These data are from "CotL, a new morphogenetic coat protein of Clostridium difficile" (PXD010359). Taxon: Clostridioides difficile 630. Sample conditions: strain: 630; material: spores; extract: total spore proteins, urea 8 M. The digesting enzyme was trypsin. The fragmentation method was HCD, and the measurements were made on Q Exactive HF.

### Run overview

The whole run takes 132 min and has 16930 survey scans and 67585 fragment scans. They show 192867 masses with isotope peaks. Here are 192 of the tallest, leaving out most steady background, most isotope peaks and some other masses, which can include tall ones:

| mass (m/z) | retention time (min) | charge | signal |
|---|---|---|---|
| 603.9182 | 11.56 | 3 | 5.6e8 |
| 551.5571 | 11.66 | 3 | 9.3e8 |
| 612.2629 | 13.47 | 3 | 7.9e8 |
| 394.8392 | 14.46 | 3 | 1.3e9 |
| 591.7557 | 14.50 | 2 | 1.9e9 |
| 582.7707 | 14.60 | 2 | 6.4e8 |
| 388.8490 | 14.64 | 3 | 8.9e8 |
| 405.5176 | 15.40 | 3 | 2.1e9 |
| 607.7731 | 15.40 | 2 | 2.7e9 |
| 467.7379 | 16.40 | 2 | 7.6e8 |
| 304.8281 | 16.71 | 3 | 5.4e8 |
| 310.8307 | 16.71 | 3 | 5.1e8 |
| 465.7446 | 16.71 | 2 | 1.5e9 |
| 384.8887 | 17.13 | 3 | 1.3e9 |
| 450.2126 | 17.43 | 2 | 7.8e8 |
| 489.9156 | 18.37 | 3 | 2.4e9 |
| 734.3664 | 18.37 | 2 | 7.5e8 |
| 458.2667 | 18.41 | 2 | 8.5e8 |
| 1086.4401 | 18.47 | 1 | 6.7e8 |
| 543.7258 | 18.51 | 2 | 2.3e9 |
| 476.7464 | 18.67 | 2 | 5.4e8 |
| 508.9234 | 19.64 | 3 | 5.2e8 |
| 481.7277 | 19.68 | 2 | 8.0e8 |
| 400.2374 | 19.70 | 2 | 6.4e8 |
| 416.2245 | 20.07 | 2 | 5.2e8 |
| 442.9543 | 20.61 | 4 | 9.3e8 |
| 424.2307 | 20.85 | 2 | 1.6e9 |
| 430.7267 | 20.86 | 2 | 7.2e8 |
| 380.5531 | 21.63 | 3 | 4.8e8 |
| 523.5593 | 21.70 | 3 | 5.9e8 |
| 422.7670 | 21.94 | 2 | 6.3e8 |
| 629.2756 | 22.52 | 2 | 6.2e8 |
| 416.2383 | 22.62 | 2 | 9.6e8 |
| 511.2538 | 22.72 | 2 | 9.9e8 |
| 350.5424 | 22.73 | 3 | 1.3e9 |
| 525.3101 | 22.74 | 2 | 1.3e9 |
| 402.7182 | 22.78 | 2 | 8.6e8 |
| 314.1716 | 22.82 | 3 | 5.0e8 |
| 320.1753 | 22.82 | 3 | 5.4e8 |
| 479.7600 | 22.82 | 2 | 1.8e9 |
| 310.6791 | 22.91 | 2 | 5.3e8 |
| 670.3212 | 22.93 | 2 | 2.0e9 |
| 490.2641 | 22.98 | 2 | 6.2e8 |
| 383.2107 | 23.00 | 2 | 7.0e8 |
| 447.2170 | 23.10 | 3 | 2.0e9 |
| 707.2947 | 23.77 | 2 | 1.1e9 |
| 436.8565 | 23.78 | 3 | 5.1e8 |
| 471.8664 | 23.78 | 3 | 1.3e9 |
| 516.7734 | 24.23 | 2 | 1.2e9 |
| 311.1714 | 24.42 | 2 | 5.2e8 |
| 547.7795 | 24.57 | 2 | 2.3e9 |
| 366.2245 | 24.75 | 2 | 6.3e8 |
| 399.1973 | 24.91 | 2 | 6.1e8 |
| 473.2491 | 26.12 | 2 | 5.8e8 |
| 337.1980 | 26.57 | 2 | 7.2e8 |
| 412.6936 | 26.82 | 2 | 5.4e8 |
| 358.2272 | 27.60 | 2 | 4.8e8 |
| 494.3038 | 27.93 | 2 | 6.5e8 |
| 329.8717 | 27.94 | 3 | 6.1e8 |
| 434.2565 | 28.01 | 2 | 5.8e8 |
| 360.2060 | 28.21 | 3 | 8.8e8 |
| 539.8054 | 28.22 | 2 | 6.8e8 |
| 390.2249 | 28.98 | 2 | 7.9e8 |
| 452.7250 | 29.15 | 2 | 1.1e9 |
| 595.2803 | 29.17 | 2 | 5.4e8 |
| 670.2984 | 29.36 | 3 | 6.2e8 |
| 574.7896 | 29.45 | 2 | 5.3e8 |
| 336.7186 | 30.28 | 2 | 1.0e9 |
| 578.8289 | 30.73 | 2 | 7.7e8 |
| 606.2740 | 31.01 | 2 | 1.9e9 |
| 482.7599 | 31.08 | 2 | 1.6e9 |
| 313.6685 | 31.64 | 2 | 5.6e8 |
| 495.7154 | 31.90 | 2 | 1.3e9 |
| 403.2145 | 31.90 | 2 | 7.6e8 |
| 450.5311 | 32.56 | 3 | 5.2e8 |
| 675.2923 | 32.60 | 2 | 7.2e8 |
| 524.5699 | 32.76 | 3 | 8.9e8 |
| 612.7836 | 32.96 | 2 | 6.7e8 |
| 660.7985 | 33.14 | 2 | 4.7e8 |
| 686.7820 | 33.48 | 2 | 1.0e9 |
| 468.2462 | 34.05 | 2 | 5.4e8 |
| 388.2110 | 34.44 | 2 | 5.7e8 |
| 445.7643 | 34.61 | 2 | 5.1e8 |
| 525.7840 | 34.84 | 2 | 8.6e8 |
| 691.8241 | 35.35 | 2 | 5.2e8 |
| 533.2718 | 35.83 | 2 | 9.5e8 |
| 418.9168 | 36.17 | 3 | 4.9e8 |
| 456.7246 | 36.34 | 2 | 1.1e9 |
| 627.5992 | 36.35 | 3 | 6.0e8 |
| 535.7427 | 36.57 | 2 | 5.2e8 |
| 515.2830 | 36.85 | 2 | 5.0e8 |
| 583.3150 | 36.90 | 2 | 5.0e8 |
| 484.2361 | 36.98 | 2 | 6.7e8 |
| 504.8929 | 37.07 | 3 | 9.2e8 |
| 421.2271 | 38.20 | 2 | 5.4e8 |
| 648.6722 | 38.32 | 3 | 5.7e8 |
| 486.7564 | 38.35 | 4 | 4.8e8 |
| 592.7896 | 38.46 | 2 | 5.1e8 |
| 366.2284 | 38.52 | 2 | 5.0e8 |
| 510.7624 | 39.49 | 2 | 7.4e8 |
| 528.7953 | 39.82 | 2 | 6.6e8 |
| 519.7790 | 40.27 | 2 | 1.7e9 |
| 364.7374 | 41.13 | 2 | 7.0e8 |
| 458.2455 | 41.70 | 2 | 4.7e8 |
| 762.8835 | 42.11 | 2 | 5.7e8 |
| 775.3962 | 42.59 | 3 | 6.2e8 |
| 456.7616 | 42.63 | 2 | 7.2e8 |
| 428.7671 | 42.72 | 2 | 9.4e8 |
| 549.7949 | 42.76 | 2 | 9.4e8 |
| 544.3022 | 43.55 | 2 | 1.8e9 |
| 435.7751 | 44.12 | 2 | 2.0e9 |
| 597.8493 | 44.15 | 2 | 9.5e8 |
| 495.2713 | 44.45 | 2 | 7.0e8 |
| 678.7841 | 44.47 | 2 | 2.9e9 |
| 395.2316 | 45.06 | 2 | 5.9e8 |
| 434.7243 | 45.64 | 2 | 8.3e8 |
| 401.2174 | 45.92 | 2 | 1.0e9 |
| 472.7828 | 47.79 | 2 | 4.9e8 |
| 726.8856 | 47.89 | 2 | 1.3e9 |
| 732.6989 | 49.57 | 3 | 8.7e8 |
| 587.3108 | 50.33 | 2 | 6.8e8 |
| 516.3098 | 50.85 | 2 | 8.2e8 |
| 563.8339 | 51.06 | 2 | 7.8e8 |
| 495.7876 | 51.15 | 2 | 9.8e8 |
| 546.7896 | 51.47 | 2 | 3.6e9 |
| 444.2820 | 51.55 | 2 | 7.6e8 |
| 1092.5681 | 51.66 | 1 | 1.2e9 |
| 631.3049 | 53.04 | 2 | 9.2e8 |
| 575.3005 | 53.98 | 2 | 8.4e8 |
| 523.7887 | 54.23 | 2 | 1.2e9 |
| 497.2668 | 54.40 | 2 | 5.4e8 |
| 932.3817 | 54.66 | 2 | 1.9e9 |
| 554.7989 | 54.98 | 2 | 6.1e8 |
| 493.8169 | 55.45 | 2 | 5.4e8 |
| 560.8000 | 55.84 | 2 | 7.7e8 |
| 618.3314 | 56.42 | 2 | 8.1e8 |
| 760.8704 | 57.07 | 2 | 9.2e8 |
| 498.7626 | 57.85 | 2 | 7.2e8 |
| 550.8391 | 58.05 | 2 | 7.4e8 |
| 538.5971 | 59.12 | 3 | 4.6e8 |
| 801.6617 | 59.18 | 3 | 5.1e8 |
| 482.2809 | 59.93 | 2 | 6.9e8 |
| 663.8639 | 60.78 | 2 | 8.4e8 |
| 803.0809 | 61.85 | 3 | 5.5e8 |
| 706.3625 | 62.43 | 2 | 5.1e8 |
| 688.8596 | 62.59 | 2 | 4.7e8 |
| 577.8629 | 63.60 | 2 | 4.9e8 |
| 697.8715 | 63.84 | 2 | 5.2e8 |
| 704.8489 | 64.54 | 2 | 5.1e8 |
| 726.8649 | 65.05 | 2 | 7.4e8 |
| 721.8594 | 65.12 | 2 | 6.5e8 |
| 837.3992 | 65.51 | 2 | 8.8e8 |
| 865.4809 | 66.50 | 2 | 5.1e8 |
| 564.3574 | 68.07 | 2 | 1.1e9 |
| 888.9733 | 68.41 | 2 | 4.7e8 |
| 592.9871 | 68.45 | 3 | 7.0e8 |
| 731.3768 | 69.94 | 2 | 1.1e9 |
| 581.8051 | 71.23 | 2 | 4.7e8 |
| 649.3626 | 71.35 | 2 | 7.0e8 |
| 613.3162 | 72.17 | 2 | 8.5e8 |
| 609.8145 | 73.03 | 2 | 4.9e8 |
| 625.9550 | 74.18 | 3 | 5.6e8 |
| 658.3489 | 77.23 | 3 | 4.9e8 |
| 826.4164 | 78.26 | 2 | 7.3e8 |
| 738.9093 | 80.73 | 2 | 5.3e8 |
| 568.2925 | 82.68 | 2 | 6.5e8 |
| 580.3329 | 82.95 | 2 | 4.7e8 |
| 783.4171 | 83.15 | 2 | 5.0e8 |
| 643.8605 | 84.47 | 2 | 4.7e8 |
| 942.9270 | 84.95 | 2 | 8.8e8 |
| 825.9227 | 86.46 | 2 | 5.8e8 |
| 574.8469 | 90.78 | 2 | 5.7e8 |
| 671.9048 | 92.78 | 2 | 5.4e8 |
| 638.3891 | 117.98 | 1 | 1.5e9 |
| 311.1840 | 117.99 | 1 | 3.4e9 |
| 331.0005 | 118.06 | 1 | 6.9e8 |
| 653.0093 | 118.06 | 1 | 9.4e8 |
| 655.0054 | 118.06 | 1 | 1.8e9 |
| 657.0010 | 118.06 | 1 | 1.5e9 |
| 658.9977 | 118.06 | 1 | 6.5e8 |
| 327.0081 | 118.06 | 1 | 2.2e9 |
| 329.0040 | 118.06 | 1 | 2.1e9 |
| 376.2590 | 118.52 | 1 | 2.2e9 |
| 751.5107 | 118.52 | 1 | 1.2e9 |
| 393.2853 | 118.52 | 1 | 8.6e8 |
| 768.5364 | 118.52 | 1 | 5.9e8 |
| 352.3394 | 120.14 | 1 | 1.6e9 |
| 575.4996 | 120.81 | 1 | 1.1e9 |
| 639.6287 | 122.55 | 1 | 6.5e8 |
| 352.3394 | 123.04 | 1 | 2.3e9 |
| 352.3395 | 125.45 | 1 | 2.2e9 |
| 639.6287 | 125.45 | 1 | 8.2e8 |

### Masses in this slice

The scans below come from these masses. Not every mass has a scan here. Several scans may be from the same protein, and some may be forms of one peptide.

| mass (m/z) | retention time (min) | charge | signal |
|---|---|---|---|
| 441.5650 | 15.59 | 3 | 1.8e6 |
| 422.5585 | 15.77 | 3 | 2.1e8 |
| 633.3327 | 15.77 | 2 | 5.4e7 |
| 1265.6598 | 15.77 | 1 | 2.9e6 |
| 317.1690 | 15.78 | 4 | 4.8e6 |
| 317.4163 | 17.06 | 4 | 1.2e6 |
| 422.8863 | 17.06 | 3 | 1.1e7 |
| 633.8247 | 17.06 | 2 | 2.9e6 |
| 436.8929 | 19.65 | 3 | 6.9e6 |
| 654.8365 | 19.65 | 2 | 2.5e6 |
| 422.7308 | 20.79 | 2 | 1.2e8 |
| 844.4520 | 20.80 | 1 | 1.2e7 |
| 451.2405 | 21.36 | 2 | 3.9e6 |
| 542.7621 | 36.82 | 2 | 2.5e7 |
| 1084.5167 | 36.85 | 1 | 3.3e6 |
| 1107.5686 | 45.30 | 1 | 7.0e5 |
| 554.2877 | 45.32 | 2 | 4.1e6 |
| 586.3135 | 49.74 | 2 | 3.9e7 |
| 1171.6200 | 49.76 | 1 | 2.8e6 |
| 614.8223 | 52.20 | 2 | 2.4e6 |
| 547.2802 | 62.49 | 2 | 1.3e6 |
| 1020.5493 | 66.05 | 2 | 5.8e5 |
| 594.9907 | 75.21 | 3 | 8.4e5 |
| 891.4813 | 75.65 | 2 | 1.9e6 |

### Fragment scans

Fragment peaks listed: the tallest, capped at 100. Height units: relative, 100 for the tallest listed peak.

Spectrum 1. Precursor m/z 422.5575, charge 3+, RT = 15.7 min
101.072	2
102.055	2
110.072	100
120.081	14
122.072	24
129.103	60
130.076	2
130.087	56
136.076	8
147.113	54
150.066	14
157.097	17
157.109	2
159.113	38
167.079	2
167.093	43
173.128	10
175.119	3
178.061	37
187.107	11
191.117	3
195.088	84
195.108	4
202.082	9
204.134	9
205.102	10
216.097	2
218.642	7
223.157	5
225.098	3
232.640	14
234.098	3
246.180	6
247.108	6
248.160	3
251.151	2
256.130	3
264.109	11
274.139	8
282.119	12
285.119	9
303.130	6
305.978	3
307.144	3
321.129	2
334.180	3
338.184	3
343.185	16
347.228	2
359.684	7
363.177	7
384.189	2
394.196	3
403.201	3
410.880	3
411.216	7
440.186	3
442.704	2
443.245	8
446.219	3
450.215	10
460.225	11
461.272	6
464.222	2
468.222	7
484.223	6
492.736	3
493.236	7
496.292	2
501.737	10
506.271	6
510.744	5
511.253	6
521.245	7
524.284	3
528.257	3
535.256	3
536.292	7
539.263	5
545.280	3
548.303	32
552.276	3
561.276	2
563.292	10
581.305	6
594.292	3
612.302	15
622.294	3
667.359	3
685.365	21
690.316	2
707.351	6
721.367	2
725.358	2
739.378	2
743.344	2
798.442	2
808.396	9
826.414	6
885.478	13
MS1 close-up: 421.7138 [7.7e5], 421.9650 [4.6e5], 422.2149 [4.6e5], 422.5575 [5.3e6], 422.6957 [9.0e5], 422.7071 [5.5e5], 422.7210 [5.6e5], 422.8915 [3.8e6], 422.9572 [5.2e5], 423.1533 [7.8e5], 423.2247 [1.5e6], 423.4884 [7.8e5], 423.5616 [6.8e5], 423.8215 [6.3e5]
Fragment annotation: 110.072 Imm-H | 129.103 y(1)-H2O | 130.087 y(1)-NH3 | 147.113 y(1) | 159.113 int SV-CO | 167.093 a(2) | 187.107 int SV | 195.088 b(2) | 202.082 int SN | 216.097 int NT | 223.157 int IH-CO | 225.098 int HS | 246.180 y(2) | 251.151 int IH | 256.130 int SVS-H2O | 264.109 b(3)-H2O | 274.139 int SVS | 282.119 b(3) | 285.119 int SNT-H2O | 303.130 int SNT | 334.180 y(6)-H2O++ | 338.184 int SIH | 343.185 y(6)++ | 347.228 y(3) | 359.684 b(7)++ | 363.177 b(4)-H2O | 394.196 b(8)-H2O++ | 403.201 b(8)++ | 440.186 int HSNT | 443.245 y(8)++ | 450.215 b(5)-H2O | 460.225 b(9)++ | 461.272 y(4) | 468.222 b(5) | 501.737 b(10)-H2O++ | 510.744 b(10)++ | 536.292 y(10)++ | 548.303 y(5) | 563.292 b(6)-H2O | 581.305 b(6) | 667.359 y(6)-H2O | 685.365 y(6) | 798.442 y(7) | 885.478 y(8)
Putative peptide: GHSVSIHSNTVK, confident, 99%
Protein: Succinate-semialdehyde dehydrogenase (NAD(P)+) (sucD, Q185L7)

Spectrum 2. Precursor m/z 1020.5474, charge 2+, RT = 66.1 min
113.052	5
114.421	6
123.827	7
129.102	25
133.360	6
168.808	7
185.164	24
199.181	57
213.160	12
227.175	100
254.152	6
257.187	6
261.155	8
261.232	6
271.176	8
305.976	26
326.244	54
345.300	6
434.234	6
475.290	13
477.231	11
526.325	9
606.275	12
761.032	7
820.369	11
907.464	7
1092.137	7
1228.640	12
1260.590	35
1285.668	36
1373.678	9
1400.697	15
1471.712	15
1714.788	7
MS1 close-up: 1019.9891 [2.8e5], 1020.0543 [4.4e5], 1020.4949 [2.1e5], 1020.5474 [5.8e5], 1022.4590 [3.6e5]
Fragment annotation: 129.102 y(1)-H2O | 185.164 int IV-CO | 199.181 a(2) | 213.160 int IV | 227.175 b(2) | 326.244 b(3) | 475.290 y(4) | 1228.640 y(11) | 1285.668 y(12) | 1400.697 y(13) | 1471.712 y(14)
Putative peptide: IIVIEADGPGEEDIIAKEK via the M+1 peak, probable, 90%
Protein: Succinate-semialdehyde dehydrogenase (NAD(P)+) (sucD, Q185L7)

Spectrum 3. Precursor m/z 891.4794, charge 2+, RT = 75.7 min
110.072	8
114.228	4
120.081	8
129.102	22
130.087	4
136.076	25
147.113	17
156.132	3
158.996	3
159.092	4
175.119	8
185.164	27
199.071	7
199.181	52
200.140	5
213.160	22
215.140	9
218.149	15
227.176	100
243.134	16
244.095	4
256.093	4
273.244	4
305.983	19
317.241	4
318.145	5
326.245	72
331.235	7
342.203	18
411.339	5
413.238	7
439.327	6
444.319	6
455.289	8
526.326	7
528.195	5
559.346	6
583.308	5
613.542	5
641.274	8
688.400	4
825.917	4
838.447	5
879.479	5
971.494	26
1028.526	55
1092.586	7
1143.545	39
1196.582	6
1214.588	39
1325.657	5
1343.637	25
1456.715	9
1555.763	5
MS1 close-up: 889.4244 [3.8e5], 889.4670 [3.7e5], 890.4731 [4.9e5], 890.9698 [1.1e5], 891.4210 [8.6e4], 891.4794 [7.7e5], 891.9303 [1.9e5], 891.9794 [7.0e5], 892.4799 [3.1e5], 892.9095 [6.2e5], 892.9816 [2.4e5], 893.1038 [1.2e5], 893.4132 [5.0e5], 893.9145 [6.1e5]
Fragment annotation: 129.102 y(1)-H2O | 130.087 y(1)-NH3 | 147.113 y(1) | 185.164 int IV-CO | 199.181 a(2) | 200.140 y(2)-H2O | 213.160 int IV | 215.140 int IE-CO | 218.149 y(2) | 227.176 b(2) | 243.134 int IE | 244.095 int ADG | 326.245 b(3) | 331.235 y(3) | 342.203 int VIE | 413.238 int VIEA | 439.327 b(4) | 444.319 y(4) | 455.289 int IVIE | 528.195 int PGEED | 559.346 y(5) | 641.274 int PGEEDI | 688.400 y(6) | 825.917 y(16)-H2O++ | 971.494 y(9) | 1028.526 y(10) | 1143.545 y(11) | 1196.582 y(12)-H2O | 1214.588 y(12) | 1343.637 y(13) | 1456.715 y(14) | 1555.763 y(15)
Putative peptide: IIVIEADGPGEEDIIAK, confident, 99%
Protein: Succinate-semialdehyde dehydrogenase (NAD(P)+) (sucD, Q185L7)

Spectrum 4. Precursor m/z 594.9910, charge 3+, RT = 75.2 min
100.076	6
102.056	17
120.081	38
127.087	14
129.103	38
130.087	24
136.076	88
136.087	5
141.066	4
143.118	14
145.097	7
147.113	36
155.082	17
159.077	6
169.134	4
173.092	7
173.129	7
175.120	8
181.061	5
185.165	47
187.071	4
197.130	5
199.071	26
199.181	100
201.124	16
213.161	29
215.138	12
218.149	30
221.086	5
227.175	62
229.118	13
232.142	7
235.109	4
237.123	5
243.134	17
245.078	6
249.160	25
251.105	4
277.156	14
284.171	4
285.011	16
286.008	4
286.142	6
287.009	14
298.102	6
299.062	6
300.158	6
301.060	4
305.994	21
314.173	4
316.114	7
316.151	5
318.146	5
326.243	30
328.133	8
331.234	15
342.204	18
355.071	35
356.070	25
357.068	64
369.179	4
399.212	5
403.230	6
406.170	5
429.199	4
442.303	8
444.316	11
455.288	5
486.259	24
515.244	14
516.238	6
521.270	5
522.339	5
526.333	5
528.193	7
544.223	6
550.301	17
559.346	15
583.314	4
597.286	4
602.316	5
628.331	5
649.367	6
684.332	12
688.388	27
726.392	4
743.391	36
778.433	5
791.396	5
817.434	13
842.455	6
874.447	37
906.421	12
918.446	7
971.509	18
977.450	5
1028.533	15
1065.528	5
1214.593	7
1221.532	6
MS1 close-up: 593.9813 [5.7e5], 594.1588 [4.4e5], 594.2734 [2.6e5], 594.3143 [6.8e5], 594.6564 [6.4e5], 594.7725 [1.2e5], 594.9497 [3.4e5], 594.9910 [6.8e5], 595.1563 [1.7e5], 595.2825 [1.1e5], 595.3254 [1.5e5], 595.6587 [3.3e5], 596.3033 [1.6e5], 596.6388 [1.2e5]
Fragment annotation: 102.056 Imm-E | 129.103 y(1)-H2O | 130.087 y(1)-NH3 | 147.113 y(1) | 199.181 a(2) | 201.124 y(2)-NH3 | 218.149 y(2) | 227.175 b(2) | 298.102 int EAD-H2O | 314.173 int IEA | 316.114 int EAD | 326.243 b(3) | 331.234 y(3) | 342.204 int VIE | 429.199 int IEAD | 444.316 y(4) | 455.288 int IVIE | 486.259 y(9)++ | 528.193 int PGEED | 559.346 y(5) | 688.388 y(6) | 817.434 y(7) | 874.447 y(8) | 971.509 y(9) | 1028.533 y(10) | 1214.593 y(12)
Putative peptide: IIVIEADGPGEEDIIAK via the M+1 peak, confident, 99%
Protein: Succinate-semialdehyde dehydrogenase (NAD(P)+) (sucD, Q185L7)

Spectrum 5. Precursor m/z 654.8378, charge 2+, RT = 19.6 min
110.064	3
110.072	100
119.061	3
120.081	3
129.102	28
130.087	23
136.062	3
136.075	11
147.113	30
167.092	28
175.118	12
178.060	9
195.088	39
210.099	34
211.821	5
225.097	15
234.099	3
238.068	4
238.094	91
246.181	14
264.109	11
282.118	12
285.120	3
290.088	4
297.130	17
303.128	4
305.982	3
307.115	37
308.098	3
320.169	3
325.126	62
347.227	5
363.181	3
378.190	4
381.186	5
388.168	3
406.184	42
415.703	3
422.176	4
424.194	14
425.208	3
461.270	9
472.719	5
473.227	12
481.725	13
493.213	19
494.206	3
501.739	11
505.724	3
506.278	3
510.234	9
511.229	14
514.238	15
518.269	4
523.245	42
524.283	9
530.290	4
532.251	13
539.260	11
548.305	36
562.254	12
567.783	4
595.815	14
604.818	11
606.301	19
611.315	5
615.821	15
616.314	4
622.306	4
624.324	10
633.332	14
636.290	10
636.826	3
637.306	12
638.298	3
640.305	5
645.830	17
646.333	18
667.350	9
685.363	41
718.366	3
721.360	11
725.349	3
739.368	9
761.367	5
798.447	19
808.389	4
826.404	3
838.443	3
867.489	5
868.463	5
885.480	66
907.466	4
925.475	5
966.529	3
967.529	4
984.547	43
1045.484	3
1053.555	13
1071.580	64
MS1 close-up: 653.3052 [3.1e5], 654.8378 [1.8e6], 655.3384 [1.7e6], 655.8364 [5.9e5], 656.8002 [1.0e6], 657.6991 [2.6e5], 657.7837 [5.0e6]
Compared with scan 1, the neutral mass is about 43.01 Da heavier. The peaks in common include scan 1's y(1), y(2), y(3), y(4), y(5), y(6), y(7) and y(8). Moved by the same mass, divided by the ion's charge: scan 1's b(2) to 238.094, b(3) to 325.126, b(5) to 511.229, b(7)++ to 381.186, b(9)++ to 481.725.
Fragment annotation: 110.072 Imm-H | 129.102 y(1)-H2O | 130.087 y(1)-NH3 | 147.113 y(1) | 210.099 a(2) | 225.097 int HS | 238.094 b(2) | 246.181 y(2) | 285.120 int SNT-H2O | 297.130 a(3) | 303.128 int SNT | 307.115 b(3)-H2O | 325.126 b(3) | 347.227 y(3) | 381.186 b(7)++ | 406.184 b(4)-H2O | 415.703 b(8)-H2O++ | 424.194 b(4) | 461.270 y(4) | 472.719 b(9)-H2O++ | 481.725 b(9)++ | 493.213 b(5)-H2O | 511.229 b(5) | 523.245 b(10)-H2O++ | 530.290 y(5)-H2O | 532.251 b(10)++ | 548.305 y(5) | 595.815 y(11)-H2O++ | 604.818 y(11)++ | 606.301 b(6)-H2O | 645.830 prec-H2O++ | 646.333 prec-H2O++ isotope | 667.350 y(6)-H2O | 685.363 y(6) | 761.367 b(7) | 798.447 y(7) | 885.480 y(8) | 966.529 y(9)-H2O | 967.529 y(9)-NH3 | 984.547 y(9) | 1045.484 b(10)-H2O | 1071.580 y(10)
Putative peptide: [+43.0058]-GHSVSIHSNTVK, probable, 90%
Protein: Succinate-semialdehyde dehydrogenase (NAD(P)+) (sucD, Q185L7)

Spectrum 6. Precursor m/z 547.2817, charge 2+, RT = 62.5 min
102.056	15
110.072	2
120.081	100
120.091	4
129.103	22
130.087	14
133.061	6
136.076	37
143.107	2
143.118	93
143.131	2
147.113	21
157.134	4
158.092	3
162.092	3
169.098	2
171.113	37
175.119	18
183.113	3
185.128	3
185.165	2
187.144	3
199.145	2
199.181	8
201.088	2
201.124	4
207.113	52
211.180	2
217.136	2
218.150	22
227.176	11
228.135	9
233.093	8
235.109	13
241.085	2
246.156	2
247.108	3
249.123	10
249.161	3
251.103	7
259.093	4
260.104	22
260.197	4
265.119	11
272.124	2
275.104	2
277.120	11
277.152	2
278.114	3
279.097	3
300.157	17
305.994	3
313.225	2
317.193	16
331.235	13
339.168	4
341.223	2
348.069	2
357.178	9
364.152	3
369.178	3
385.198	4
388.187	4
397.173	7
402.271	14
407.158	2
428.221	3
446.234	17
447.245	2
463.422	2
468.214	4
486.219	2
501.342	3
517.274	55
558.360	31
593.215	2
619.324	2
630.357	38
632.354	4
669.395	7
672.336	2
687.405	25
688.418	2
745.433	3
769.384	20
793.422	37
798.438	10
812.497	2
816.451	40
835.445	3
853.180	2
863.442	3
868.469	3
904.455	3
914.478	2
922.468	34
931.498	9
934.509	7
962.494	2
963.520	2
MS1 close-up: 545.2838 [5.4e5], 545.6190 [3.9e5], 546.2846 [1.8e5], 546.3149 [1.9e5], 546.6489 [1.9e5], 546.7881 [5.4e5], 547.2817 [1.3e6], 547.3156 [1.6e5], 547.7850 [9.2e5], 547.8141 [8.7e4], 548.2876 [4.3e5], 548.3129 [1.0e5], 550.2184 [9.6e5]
Fragment annotation: 102.056 Imm-E | 120.081 Imm-F | 129.103 y(1)-H2O | 130.087 y(1)-NH3 | 147.113 y(1) | 201.124 y(2)-NH3 | 218.150 y(2) | 228.135 int GVA | 260.104 b(2)-H2O | 278.114 b(2) | 313.225 y(3)-H2O | 331.235 y(3) | 357.178 int EGVA | 402.271 y(4) | 407.158 b(3) | 501.342 y(5) | 558.360 y(6) | 593.215 b(5) | 669.395 y(7)-H2O | 687.405 y(7) | 798.438 y(8)-H2O | 816.451 y(8) | 963.520 y(9)
Putative peptide: [+43.0058]-SFEEGVAIAK, probable, 90%
Protein: Succinate-semialdehyde dehydrogenase (NAD(P)+) (sucD, Q185L7)

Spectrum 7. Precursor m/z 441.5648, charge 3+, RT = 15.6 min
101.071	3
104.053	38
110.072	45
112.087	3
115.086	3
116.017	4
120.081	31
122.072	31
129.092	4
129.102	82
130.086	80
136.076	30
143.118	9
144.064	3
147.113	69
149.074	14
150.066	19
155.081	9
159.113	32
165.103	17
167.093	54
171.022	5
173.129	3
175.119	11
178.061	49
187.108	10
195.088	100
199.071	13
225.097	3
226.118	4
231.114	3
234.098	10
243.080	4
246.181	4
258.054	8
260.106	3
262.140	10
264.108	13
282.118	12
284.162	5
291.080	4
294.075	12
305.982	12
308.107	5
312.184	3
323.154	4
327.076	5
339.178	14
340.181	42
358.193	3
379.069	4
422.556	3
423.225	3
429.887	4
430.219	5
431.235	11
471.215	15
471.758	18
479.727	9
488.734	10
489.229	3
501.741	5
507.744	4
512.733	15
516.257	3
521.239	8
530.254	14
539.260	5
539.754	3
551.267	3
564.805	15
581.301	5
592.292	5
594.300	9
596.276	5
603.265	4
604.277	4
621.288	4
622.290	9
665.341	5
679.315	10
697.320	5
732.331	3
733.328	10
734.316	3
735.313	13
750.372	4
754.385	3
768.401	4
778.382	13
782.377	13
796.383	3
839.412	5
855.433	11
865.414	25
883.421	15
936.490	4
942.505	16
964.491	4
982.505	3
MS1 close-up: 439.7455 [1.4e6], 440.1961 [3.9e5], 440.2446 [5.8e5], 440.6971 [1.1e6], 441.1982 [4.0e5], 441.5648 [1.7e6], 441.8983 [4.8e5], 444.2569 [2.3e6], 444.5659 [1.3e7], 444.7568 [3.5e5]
Compared with scan 1, the neutral mass is about 57.02 Da heavier. The peaks in common include that scan's b(2), b(3), b(6), y(1) and y(2). Shifted by that mass, divided by the ion's charge: scan 1's b(9)++ to 488.734, b(10)++ to 539.260, y(8) to 942.505, y(8)++ to 471.758, y(10)++ to 564.805.
Fragment annotation: 110.072 Imm-H | 129.102 y(1)-H2O | 130.086 y(1)-NH3 | 147.113 y(1) | 167.093 a(2) | 195.088 b(2) | 246.181 y(2) | 264.108 b(3)-H2O | 282.118 b(3) | 422.556 y(11)+++ | 471.758 y(8)++ | 479.727 b(9)-H2O++ | 488.734 b(9)++ | 530.254 b(10)-H2O++ | 539.260 b(10)++ | 564.805 y(10)++ | 581.301 b(6) | 942.505 y(8)
Putative peptide: GHSVSIH[+57.0215]SNTVK, likely, 70%
Protein: Succinate-semialdehyde dehydrogenase (NAD(P)+) (sucD, Q185L7), if the peptide is right

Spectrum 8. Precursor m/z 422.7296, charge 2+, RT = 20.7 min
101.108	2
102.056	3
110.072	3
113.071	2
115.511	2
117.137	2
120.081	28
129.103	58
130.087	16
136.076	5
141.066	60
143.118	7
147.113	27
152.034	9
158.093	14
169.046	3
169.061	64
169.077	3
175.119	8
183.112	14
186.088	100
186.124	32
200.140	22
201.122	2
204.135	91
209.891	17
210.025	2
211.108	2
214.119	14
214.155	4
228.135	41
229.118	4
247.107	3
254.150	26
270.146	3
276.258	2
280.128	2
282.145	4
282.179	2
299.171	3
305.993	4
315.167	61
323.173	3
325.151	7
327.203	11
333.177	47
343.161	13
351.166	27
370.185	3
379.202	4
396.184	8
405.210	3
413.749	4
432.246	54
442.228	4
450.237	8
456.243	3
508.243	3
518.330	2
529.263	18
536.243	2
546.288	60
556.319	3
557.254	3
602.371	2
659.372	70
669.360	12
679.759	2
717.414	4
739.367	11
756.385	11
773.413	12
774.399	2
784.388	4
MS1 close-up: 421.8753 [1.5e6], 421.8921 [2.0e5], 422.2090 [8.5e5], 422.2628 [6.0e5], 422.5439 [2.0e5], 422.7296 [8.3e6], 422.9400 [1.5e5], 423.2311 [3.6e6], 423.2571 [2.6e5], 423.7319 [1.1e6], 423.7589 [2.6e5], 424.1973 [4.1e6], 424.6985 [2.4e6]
Fragment annotation: 101.108 Imm-K | 102.056 Imm-E | 129.103 y(1)-H2O | 130.087 y(1)-NH3 | 147.113 y(1) | 158.093 a(2) | 169.061 b(2)-NH3 | 186.088 b(2) | 186.124 y(2)-H2O | 200.140 int NL-CO | 201.122 int VE-CO | 204.135 y(2) | 211.108 int VE-H2O | 214.119 int NV | 228.135 int NL | 229.118 int VE | 282.145 b(3)-NH3 | 299.171 b(3) | 315.167 y(3)-H2O | 325.151 int NVE-H2O | 327.203 int LNV | 333.177 y(3) | 343.161 int NVE | 396.184 b(4)-NH3 | 432.246 y(4) | 456.243 int LNVE | 529.263 y(5)-NH3 | 546.288 y(5) | 659.372 y(6) | 756.385 y(7)-NH3 | 773.413 y(7)
Putative peptide: ANLNVEGK, confident, 99%
Protein: Succinate-semialdehyde dehydrogenase (NAD(P)+) (sucD, Q185L7)

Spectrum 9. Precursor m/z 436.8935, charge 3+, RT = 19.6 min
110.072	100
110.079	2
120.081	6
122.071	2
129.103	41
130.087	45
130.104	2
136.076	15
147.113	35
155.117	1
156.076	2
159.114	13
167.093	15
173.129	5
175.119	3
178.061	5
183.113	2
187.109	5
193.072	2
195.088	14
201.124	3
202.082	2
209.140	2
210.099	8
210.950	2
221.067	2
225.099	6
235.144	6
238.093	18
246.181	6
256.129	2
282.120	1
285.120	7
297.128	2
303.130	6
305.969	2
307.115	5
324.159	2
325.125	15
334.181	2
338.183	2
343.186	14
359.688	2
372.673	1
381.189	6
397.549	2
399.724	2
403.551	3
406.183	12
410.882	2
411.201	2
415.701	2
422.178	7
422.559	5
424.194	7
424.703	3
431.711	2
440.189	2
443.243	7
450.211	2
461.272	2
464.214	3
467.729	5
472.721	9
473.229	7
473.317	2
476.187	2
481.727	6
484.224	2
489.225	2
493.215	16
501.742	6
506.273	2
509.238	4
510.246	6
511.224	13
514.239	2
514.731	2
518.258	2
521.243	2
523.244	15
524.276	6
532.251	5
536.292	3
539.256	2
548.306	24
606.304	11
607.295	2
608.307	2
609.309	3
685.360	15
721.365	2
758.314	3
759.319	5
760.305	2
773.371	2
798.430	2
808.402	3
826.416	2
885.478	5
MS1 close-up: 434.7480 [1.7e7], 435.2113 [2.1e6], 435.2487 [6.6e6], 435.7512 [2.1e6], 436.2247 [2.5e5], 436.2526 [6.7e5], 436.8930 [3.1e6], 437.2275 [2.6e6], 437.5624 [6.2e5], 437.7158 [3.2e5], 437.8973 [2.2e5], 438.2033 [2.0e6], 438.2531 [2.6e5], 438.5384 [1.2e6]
The same neutral mass as scan 5, in a different charge state and at about the same time. Recurring here: that scan's b(9)++, b(10)++, y(1), y(2), y(4), y(5), y(6) and y(8).
Fragment annotation: 110.072 Imm-H | 129.103 y(1)-H2O | 130.087 y(1)-NH3 | 130.104 y(1)-H2O isotope | 147.113 y(1) | 159.114 int SV-CO | 173.129 int SI-CO | 183.113 int SI-H2O | 187.109 int SV | 201.124 int SI | 202.082 int SN | 210.099 a(2) | 225.099 int HS | 238.093 b(2) | 246.181 y(2) | 285.120 int SNT-H2O | 297.128 a(3) | 303.130 int SNT | 307.115 b(3)-H2O | 325.125 b(3) | 334.181 y(6)-H2O++ | 338.183 int SIH | 343.186 y(6)++ | 381.189 b(7)++ | 399.724 y(7)++ | 403.551 y(11)+++ | 406.183 b(4)-H2O | 411.201 int HSVS | 415.701 b(8)-H2O++ | 424.194 b(4) | 424.703 b(8)++ | 440.189 int HSNT | 443.243 y(8)++ | 461.272 y(4) | 472.721 b(9)-H2O++ | 481.727 b(9)++ | 493.215 b(5)-H2O | 511.224 b(5) | 523.244 b(10)-H2O++ | 532.251 b(10)++ | 536.292 y(10)++ | 548.306 y(5) | 606.304 b(6)-H2O | 685.360 y(6) | 885.478 y(8)
Putative peptide: [+43.0058]-GHSVSIHSNTVK, probable, 85%
Protein: Succinate-semialdehyde dehydrogenase (NAD(P)+) (sucD, Q185L7)

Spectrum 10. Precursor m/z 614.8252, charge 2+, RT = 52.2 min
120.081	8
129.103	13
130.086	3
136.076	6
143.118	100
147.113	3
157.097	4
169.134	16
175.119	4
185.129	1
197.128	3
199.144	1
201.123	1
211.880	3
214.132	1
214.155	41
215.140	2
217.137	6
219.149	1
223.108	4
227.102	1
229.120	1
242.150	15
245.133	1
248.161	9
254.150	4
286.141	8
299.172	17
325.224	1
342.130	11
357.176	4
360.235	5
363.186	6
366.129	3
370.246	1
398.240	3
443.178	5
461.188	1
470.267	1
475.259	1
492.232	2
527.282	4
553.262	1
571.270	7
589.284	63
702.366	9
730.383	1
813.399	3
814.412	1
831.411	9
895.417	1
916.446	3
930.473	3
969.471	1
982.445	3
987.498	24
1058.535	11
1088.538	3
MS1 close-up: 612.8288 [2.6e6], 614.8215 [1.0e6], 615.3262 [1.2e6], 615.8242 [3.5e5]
Fragment annotation: 129.103 y(1)-H2O | 130.086 y(1)-NH3 | 143.118 a(1) | 147.113 y(1) | 157.097 int GV | 201.123 int VE-CO | 214.155 a(2) | 227.102 int PE | 229.120 int VE | 242.150 b(2) | 248.161 y(2) | 286.141 y(5)-H2O++ | 299.172 b(3) | 342.130 int PED | 357.176 int AGVE | 363.186 y(3) | 370.246 a(4) | 398.240 b(4) | 443.178 int PEDT | 492.232 y(4) | 527.282 b(5) | 571.270 y(5)-H2O | 589.284 y(5) | 702.366 y(6) | 813.399 y(7)-H2O | 831.411 y(7) | 930.473 y(8) | 987.498 y(9) | 1058.535 y(10)
Putative peptide: [+57.0215]-IAGVEIPEDTK, probable, 90%
Protein: Succinate-semialdehyde dehydrogenase (NAD(P)+) (sucD, Q185L7)

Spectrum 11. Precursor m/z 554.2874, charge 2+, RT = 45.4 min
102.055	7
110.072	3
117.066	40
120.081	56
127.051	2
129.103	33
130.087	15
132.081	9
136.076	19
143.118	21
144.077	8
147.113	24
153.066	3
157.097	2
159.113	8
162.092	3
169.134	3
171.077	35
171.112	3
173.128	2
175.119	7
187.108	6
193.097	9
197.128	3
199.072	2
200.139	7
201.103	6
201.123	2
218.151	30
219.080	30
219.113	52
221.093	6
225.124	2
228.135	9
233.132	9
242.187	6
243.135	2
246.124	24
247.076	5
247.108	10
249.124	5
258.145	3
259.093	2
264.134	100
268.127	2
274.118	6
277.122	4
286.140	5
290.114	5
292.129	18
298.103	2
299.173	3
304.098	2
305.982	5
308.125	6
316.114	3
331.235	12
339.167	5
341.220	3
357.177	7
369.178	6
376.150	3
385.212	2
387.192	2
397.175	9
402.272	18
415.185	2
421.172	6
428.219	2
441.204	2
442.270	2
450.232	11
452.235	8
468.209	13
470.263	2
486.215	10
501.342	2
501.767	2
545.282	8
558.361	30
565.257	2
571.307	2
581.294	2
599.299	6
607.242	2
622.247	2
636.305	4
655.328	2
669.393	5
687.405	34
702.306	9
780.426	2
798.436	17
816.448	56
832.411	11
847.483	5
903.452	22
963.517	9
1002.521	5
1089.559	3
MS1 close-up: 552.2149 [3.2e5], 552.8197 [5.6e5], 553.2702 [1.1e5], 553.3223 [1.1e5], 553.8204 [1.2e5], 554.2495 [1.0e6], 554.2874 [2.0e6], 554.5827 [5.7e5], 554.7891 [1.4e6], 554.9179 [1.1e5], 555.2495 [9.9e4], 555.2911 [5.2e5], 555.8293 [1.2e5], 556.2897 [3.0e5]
Compared with scan 6, this peptide measures about 14.01 Da heavier. The peaks in common include scan 6's y(2), y(3), y(4), y(5), y(6), y(7), y(8) and y(9). Shifted by that mass: that scan's b(2) to 292.129, b(3) to 421.172, b(5) to 607.242.
Fragment annotation: 102.055 Imm-E | 117.066 a(1) | 120.081 Imm-F | 129.103 y(1)-H2O | 130.087 y(1)-NH3 | 143.118 int VA-CO | 147.113 y(1) | 157.097 int GV | 171.112 int VA | 200.139 y(2)-H2O | 201.123 y(2)-NH3 | 218.151 y(2) | 228.135 int GVA | 259.093 int EE | 264.134 a(2) | 268.127 int EGV-H2O | 274.118 b(2)-H2O | 286.140 int EGV | 292.129 b(2) | 298.103 int EEG-H2O | 316.114 int EEG | 331.235 y(3) | 341.220 int GVAI | 357.177 int EGVA | 402.272 y(4) | 415.185 int EEGV | 421.172 b(3) | 501.342 y(5) | 545.282 prec-H2O++ | 558.361 y(6) | 607.242 b(5) | 669.393 y(7)-H2O | 687.405 y(7) | 798.436 y(8)-H2O | 816.448 y(8) | 963.517 y(9)
Putative peptide: [+57.0215]-SFEEGVAIAK, probable, 85%
Protein: Succinate-semialdehyde dehydrogenase (NAD(P)+) (sucD, Q185L7)

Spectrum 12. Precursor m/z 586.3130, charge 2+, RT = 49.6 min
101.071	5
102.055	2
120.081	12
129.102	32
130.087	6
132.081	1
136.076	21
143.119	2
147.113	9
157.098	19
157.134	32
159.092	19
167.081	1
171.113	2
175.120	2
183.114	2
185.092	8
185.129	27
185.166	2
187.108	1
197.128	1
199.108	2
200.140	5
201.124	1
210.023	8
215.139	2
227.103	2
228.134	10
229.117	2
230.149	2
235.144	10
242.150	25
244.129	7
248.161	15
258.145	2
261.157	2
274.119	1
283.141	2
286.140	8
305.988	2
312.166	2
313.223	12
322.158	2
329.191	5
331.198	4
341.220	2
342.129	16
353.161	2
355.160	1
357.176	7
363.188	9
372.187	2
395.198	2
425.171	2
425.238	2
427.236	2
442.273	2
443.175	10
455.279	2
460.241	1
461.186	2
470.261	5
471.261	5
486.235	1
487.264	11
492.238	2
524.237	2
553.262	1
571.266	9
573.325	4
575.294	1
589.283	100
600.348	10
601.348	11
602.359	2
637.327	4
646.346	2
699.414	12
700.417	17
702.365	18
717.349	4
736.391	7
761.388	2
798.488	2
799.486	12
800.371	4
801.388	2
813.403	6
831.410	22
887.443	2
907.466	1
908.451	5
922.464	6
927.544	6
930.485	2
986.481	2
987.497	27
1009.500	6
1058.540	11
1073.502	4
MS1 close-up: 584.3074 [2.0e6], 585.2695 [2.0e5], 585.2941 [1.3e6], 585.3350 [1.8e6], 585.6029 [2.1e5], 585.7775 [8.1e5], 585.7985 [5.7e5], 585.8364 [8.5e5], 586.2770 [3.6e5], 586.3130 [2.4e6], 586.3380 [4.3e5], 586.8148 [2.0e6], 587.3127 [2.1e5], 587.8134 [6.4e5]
Relative to scan 10, this peptide measures about 57.02 Da lighter. Recurring here: scan 10's y(2), y(3), y(5), y(6), y(7), y(8), y(9) and y(10). Shifted by that mass: that scan's b(2) to 185.129, b(3) to 242.150, b(4) to 341.220, b(5) to 470.261.
Fragment annotation: 102.055 Imm-E | 129.102 y(1)-H2O | 130.087 y(1)-NH3 | 147.113 y(1) | 157.098 int GV | 157.134 a(2) | 185.129 b(2) | 199.108 int PE-CO | 201.124 int VE-CO | 227.103 int PE | 228.134 int AGV | 229.117 int VE | 230.149 y(2)-H2O | 242.150 b(3) | 248.161 y(2) | 286.140 y(5)-H2O++ | 313.223 a(4) | 341.220 b(4) | 342.129 int PED | 357.176 int AGVE | 363.188 y(3) | 443.175 int PEDT | 470.261 b(5) | 589.283 y(5) | 702.365 y(6) | 813.403 y(7)-H2O | 831.410 y(7) | 930.485 y(8) | 987.497 y(9) | 1058.540 y(10)
Putative peptide: IAGVEIPEDTK, confident, 99%
Protein: Succinate-semialdehyde dehydrogenase (NAD(P)+) (sucD, Q185L7)

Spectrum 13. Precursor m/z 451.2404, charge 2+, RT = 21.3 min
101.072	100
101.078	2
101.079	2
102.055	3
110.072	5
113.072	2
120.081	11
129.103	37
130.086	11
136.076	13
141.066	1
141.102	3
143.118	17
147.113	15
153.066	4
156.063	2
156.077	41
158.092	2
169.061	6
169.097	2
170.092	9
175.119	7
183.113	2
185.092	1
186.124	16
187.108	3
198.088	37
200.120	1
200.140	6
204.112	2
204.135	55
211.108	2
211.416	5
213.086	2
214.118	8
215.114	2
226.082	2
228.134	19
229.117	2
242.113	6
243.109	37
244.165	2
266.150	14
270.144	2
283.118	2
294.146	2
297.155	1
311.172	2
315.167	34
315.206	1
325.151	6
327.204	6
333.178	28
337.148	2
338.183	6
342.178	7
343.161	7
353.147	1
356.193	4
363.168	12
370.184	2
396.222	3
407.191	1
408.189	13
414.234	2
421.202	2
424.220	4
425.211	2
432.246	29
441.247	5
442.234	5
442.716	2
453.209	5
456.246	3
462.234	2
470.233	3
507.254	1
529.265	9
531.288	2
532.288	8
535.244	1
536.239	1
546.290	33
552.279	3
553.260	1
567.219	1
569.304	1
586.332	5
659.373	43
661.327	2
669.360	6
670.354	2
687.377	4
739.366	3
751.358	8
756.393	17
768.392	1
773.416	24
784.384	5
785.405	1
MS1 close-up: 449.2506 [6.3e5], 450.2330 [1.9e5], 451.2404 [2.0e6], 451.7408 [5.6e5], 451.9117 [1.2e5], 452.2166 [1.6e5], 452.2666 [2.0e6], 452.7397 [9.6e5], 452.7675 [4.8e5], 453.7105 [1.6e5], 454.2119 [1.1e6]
Relative to scan 8, this peptide measures about 57.02 Da heavier. Recurring here: that scan's y(1), y(2), y(3), y(4), y(5), y(6) and y(7). Shifted by that mass: that scan's b(2) to 243.109, b(3) to 356.193.
Fragment annotation: 101.072 a(1) | 102.055 Imm-E | 129.103 y(1)-H2O | 130.086 y(1)-NH3 | 147.113 y(1) | 186.124 y(2)-H2O | 187.108 y(2)-NH3 | 200.140 int NL-CO | 204.135 y(2) | 211.108 int VE-H2O | 214.118 int NV | 215.114 a(2) | 226.082 b(2)-NH3 | 228.134 int NL | 229.117 int VE | 243.109 b(2) | 315.167 y(3)-H2O | 325.151 int NVE-H2O | 327.204 int LNV | 333.178 y(3) | 338.183 b(3)-H2O | 342.178 int NLN | 343.161 int NVE | 356.193 b(3) | 414.234 y(4)-H2O | 432.246 y(4) | 441.247 int NLNV | 442.234 prec-H2O++ | 453.209 b(4)-NH3 | 456.246 int LNVE | 470.233 b(4) | 529.265 y(5)-NH3 | 546.290 y(5) | 552.279 b(5)-NH3 | 569.304 b(5) | 659.373 y(6) | 756.393 y(7)-NH3 | 773.416 y(7)
Putative peptide: [+57.0215]-ANLNVEGK, likely, 80%
Protein: Succinate-semialdehyde dehydrogenase (NAD(P)+) (sucD, Q185L7), if the peptide is right

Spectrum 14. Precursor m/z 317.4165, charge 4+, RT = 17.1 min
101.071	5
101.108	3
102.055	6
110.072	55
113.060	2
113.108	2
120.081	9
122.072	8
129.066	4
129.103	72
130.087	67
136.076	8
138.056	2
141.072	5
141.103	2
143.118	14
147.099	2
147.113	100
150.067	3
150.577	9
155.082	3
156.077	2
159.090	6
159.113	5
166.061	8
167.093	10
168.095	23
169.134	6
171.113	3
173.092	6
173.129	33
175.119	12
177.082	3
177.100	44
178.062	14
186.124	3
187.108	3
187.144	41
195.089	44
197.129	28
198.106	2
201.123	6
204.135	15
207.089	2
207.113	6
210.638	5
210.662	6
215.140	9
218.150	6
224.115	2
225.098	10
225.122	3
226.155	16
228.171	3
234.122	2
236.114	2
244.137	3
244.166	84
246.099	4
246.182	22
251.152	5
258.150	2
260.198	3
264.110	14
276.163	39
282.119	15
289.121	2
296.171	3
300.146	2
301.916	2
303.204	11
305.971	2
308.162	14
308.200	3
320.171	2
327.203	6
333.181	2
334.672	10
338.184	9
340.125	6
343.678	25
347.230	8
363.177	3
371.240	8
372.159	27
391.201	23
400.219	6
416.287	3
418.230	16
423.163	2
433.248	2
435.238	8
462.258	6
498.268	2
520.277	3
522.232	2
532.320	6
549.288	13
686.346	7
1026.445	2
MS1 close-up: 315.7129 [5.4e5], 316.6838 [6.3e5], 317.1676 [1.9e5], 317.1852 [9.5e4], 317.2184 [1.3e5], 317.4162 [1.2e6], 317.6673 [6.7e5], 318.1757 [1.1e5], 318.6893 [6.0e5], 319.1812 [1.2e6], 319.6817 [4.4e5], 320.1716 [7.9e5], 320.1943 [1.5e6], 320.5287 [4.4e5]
Compared with scan 1, the neutral mass is about 0.99 Da heavier. Recurring here: that scan's b(2), b(3), y(1), y(2) and y(3). Moved by the same mass, divided by the ion's charge: scan 1's y(4) to 462.258, y(5) to 549.288, y(6) to 686.346, y(6)++ to 343.678.
Fragment annotation: 101.108 Imm-K | 110.072 Imm-H | 129.103 y(1)-H2O | 130.087 y(1)-NH3 | 147.113 y(1) | 167.093 a(2) | 195.089 b(2) | 228.171 y(2)-H2O | 246.182 y(2) | 264.110 b(3)-H2O | 282.119 b(3) | 320.171 int SIH-H2O | 334.672 y(6)-H2O++ | 338.184 int SIH | 340.125 int HSN[+0.9840] | 343.678 y(6)++ | 347.230 y(3) | 363.177 b(4)-H2O | 400.219 y(7)++ | 462.258 y(4) | 549.288 y(5) | 686.346 y(6)
Putative peptide: GHSVSIHSN[+0.9840]TVK, confident, 99%
Protein: Succinate-semialdehyde dehydrogenase (NAD(P)+) (sucD, Q185L7)

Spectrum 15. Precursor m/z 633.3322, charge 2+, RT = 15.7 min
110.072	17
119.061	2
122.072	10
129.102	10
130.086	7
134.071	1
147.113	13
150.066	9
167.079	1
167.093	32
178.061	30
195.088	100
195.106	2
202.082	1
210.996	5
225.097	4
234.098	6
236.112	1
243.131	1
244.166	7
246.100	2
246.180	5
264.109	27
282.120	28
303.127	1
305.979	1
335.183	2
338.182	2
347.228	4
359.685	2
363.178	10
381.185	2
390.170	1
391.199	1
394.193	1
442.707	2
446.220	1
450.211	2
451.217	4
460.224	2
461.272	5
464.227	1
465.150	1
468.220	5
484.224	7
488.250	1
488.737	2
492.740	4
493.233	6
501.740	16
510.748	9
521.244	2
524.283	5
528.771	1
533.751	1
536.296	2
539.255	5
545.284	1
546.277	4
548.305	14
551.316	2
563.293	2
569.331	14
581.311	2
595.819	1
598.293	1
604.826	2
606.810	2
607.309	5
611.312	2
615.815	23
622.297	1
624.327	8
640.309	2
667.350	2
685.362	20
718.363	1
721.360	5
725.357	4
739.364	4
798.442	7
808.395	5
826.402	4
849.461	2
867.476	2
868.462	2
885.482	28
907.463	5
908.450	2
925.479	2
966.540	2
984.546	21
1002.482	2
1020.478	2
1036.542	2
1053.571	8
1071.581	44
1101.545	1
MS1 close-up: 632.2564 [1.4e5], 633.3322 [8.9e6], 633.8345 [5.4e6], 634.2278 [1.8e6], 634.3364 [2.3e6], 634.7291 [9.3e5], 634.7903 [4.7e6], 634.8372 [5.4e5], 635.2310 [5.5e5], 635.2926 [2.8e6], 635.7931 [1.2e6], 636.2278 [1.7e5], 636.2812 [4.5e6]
Same neutral mass as scan 1, at another charge and at about the same time. The peaks in common include scan 1's y(2), y(3), y(4), y(5), y(6), y(7), y(8) and y(10)++.
Fragment annotation: 110.072 Imm-H | 129.102 y(1)-H2O | 130.086 y(1)-NH3 | 147.113 y(1) | 167.093 a(2) | 195.088 b(2) | 202.082 int SN | 225.097 int HS | 246.180 y(2) | 264.109 b(3)-H2O | 282.120 b(3) | 303.127 int SNT | 338.182 int SIH | 347.228 y(3) | 359.685 b(7)++ | 363.178 b(4)-H2O | 381.185 b(4) | 394.193 b(8)-H2O++ | 450.211 b(5)-H2O | 451.217 b(9)-H2O++ | 460.224 b(9)++ | 461.272 y(4) | 468.220 b(5) | 501.740 b(10)-H2O++ | 510.748 b(10)++ | 536.296 y(10)++ | 548.305 y(5) | 563.293 b(6)-H2O | 581.311 b(6) | 595.819 y(11)-H2O++ | 604.826 y(11)++ | 624.327 prec-H2O++ | 667.350 y(6)-H2O | 685.362 y(6) | 718.363 b(7) | 798.442 y(7) | 867.476 y(8)-H2O | 868.462 y(8)-NH3 | 885.482 y(8) | 966.540 y(9)-H2O | 984.546 y(9) | 1002.482 b(10)-H2O | 1020.478 b(10) | 1053.571 y(10)-H2O | 1071.581 y(10) | 1101.545 b(11)-H2O
Putative peptide: GHSVSIHSNTVK, confident, 99%
Protein: Succinate-semialdehyde dehydrogenase (NAD(P)+) (sucD, Q185L7)

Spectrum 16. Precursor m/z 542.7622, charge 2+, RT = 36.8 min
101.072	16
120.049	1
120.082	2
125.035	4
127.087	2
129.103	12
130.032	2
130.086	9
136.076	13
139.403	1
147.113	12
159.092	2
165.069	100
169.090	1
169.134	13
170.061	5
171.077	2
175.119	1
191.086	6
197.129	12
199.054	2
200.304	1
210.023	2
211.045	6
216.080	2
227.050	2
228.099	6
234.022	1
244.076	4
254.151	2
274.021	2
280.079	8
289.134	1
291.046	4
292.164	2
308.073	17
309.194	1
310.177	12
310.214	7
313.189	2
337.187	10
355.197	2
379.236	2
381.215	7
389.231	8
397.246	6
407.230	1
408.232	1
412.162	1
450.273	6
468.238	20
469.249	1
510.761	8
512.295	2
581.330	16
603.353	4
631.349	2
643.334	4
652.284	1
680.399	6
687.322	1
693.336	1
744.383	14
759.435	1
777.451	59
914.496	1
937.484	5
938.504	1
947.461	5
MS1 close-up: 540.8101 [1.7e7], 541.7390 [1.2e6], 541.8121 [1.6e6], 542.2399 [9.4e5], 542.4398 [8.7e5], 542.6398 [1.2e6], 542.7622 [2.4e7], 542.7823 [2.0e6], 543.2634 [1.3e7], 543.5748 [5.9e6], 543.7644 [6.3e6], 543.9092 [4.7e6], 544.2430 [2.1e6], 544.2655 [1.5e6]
Fragment annotation: 120.049 a(1) | 129.103 y(1)-H2O | 130.086 y(1)-NH3 | 136.076 Imm-Y | 147.113 y(1) | 244.076 b(2)-CH4SO | 280.079 a(2) | 292.164 y(2)-H2O | 308.073 b(2) | 310.177 y(2) | 310.214 int PVI | 381.215 y(3) | 389.231 y(7)++ | 397.246 int PVIS | 469.249 y(8)++ | 510.761 prec-CH4SO++ | 581.330 y(5) | 631.349 int PVISAY | 680.399 y(6) | 759.435 y(7)-H2O | 777.451 y(7) | 937.484 y(8)
Putative peptide: M[+15.9949]C[+57.0215]PVISAYK, confident, 99%
Protein: Succinate-semialdehyde dehydrogenase (NAD(P)+) (sucD, Q185L7)

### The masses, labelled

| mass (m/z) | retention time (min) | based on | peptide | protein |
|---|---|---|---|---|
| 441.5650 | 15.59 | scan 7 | GHSVSIH[+57.0215]SNTVK (uncertain) | sucD, if the peptide is right |
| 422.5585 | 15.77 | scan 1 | GHSVSIHSNTVK | sucD |
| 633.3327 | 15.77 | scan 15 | GHSVSIHSNTVK | sucD |
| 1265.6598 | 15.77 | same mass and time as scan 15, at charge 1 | GHSVSIHSNTVK | sucD |
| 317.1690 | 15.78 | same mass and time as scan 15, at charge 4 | GHSVSIHSNTVK | sucD |
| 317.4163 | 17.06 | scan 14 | GHSVSIHSN[+0.9840]TVK | sucD |
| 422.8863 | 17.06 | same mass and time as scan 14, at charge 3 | GHSVSIHSN[+0.9840]TVK | sucD |
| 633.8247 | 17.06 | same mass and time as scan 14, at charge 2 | GHSVSIHSN[+0.9840]TVK | sucD |
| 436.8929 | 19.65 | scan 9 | [+43.0058]-GHSVSIHSNTVK | sucD |
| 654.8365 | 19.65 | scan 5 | [+43.0058]-GHSVSIHSNTVK | sucD |
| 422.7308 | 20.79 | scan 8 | ANLNVEGK | sucD |
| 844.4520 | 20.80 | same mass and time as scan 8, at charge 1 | ANLNVEGK | sucD |
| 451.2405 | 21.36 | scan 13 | [+57.0215]-ANLNVEGK (uncertain) | sucD, if the peptide is right |
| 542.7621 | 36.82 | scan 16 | M[+15.9949]C[+57.0215]PVISAYK | sucD |
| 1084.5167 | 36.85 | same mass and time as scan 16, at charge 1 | M[+15.9949]C[+57.0215]PVISAYK | sucD |
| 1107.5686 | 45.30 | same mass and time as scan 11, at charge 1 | [+57.0215]-SFEEGVAIAK | sucD |
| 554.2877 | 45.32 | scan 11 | [+57.0215]-SFEEGVAIAK | sucD |
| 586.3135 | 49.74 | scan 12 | IAGVEIPEDTK | sucD |
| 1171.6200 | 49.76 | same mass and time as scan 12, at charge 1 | IAGVEIPEDTK | sucD |
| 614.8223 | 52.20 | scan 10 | [+57.0215]-IAGVEIPEDTK | sucD |
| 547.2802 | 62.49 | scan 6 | [+43.0058]-SFEEGVAIAK | sucD |
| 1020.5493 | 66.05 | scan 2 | IIVIEADGPGEEDIIAKEK via the M+1 peak | sucD |
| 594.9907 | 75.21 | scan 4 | IIVIEADGPGEEDIIAK via the M+1 peak | sucD |
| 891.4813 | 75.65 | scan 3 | IIVIEADGPGEEDIIAK | sucD |

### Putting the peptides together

- Scans 1, 2, 3, 4, 5, 6, 8, 9, 10, 11, 12, 14, 15 and 16: 7 peptides of Succinate-semialdehyde dehydrogenase (NAD(P)+) (sucD, Q185L7). These scans cover residues 313-351 and 354-383 of its 463 residues. Scans 7 and 13 may belong here too.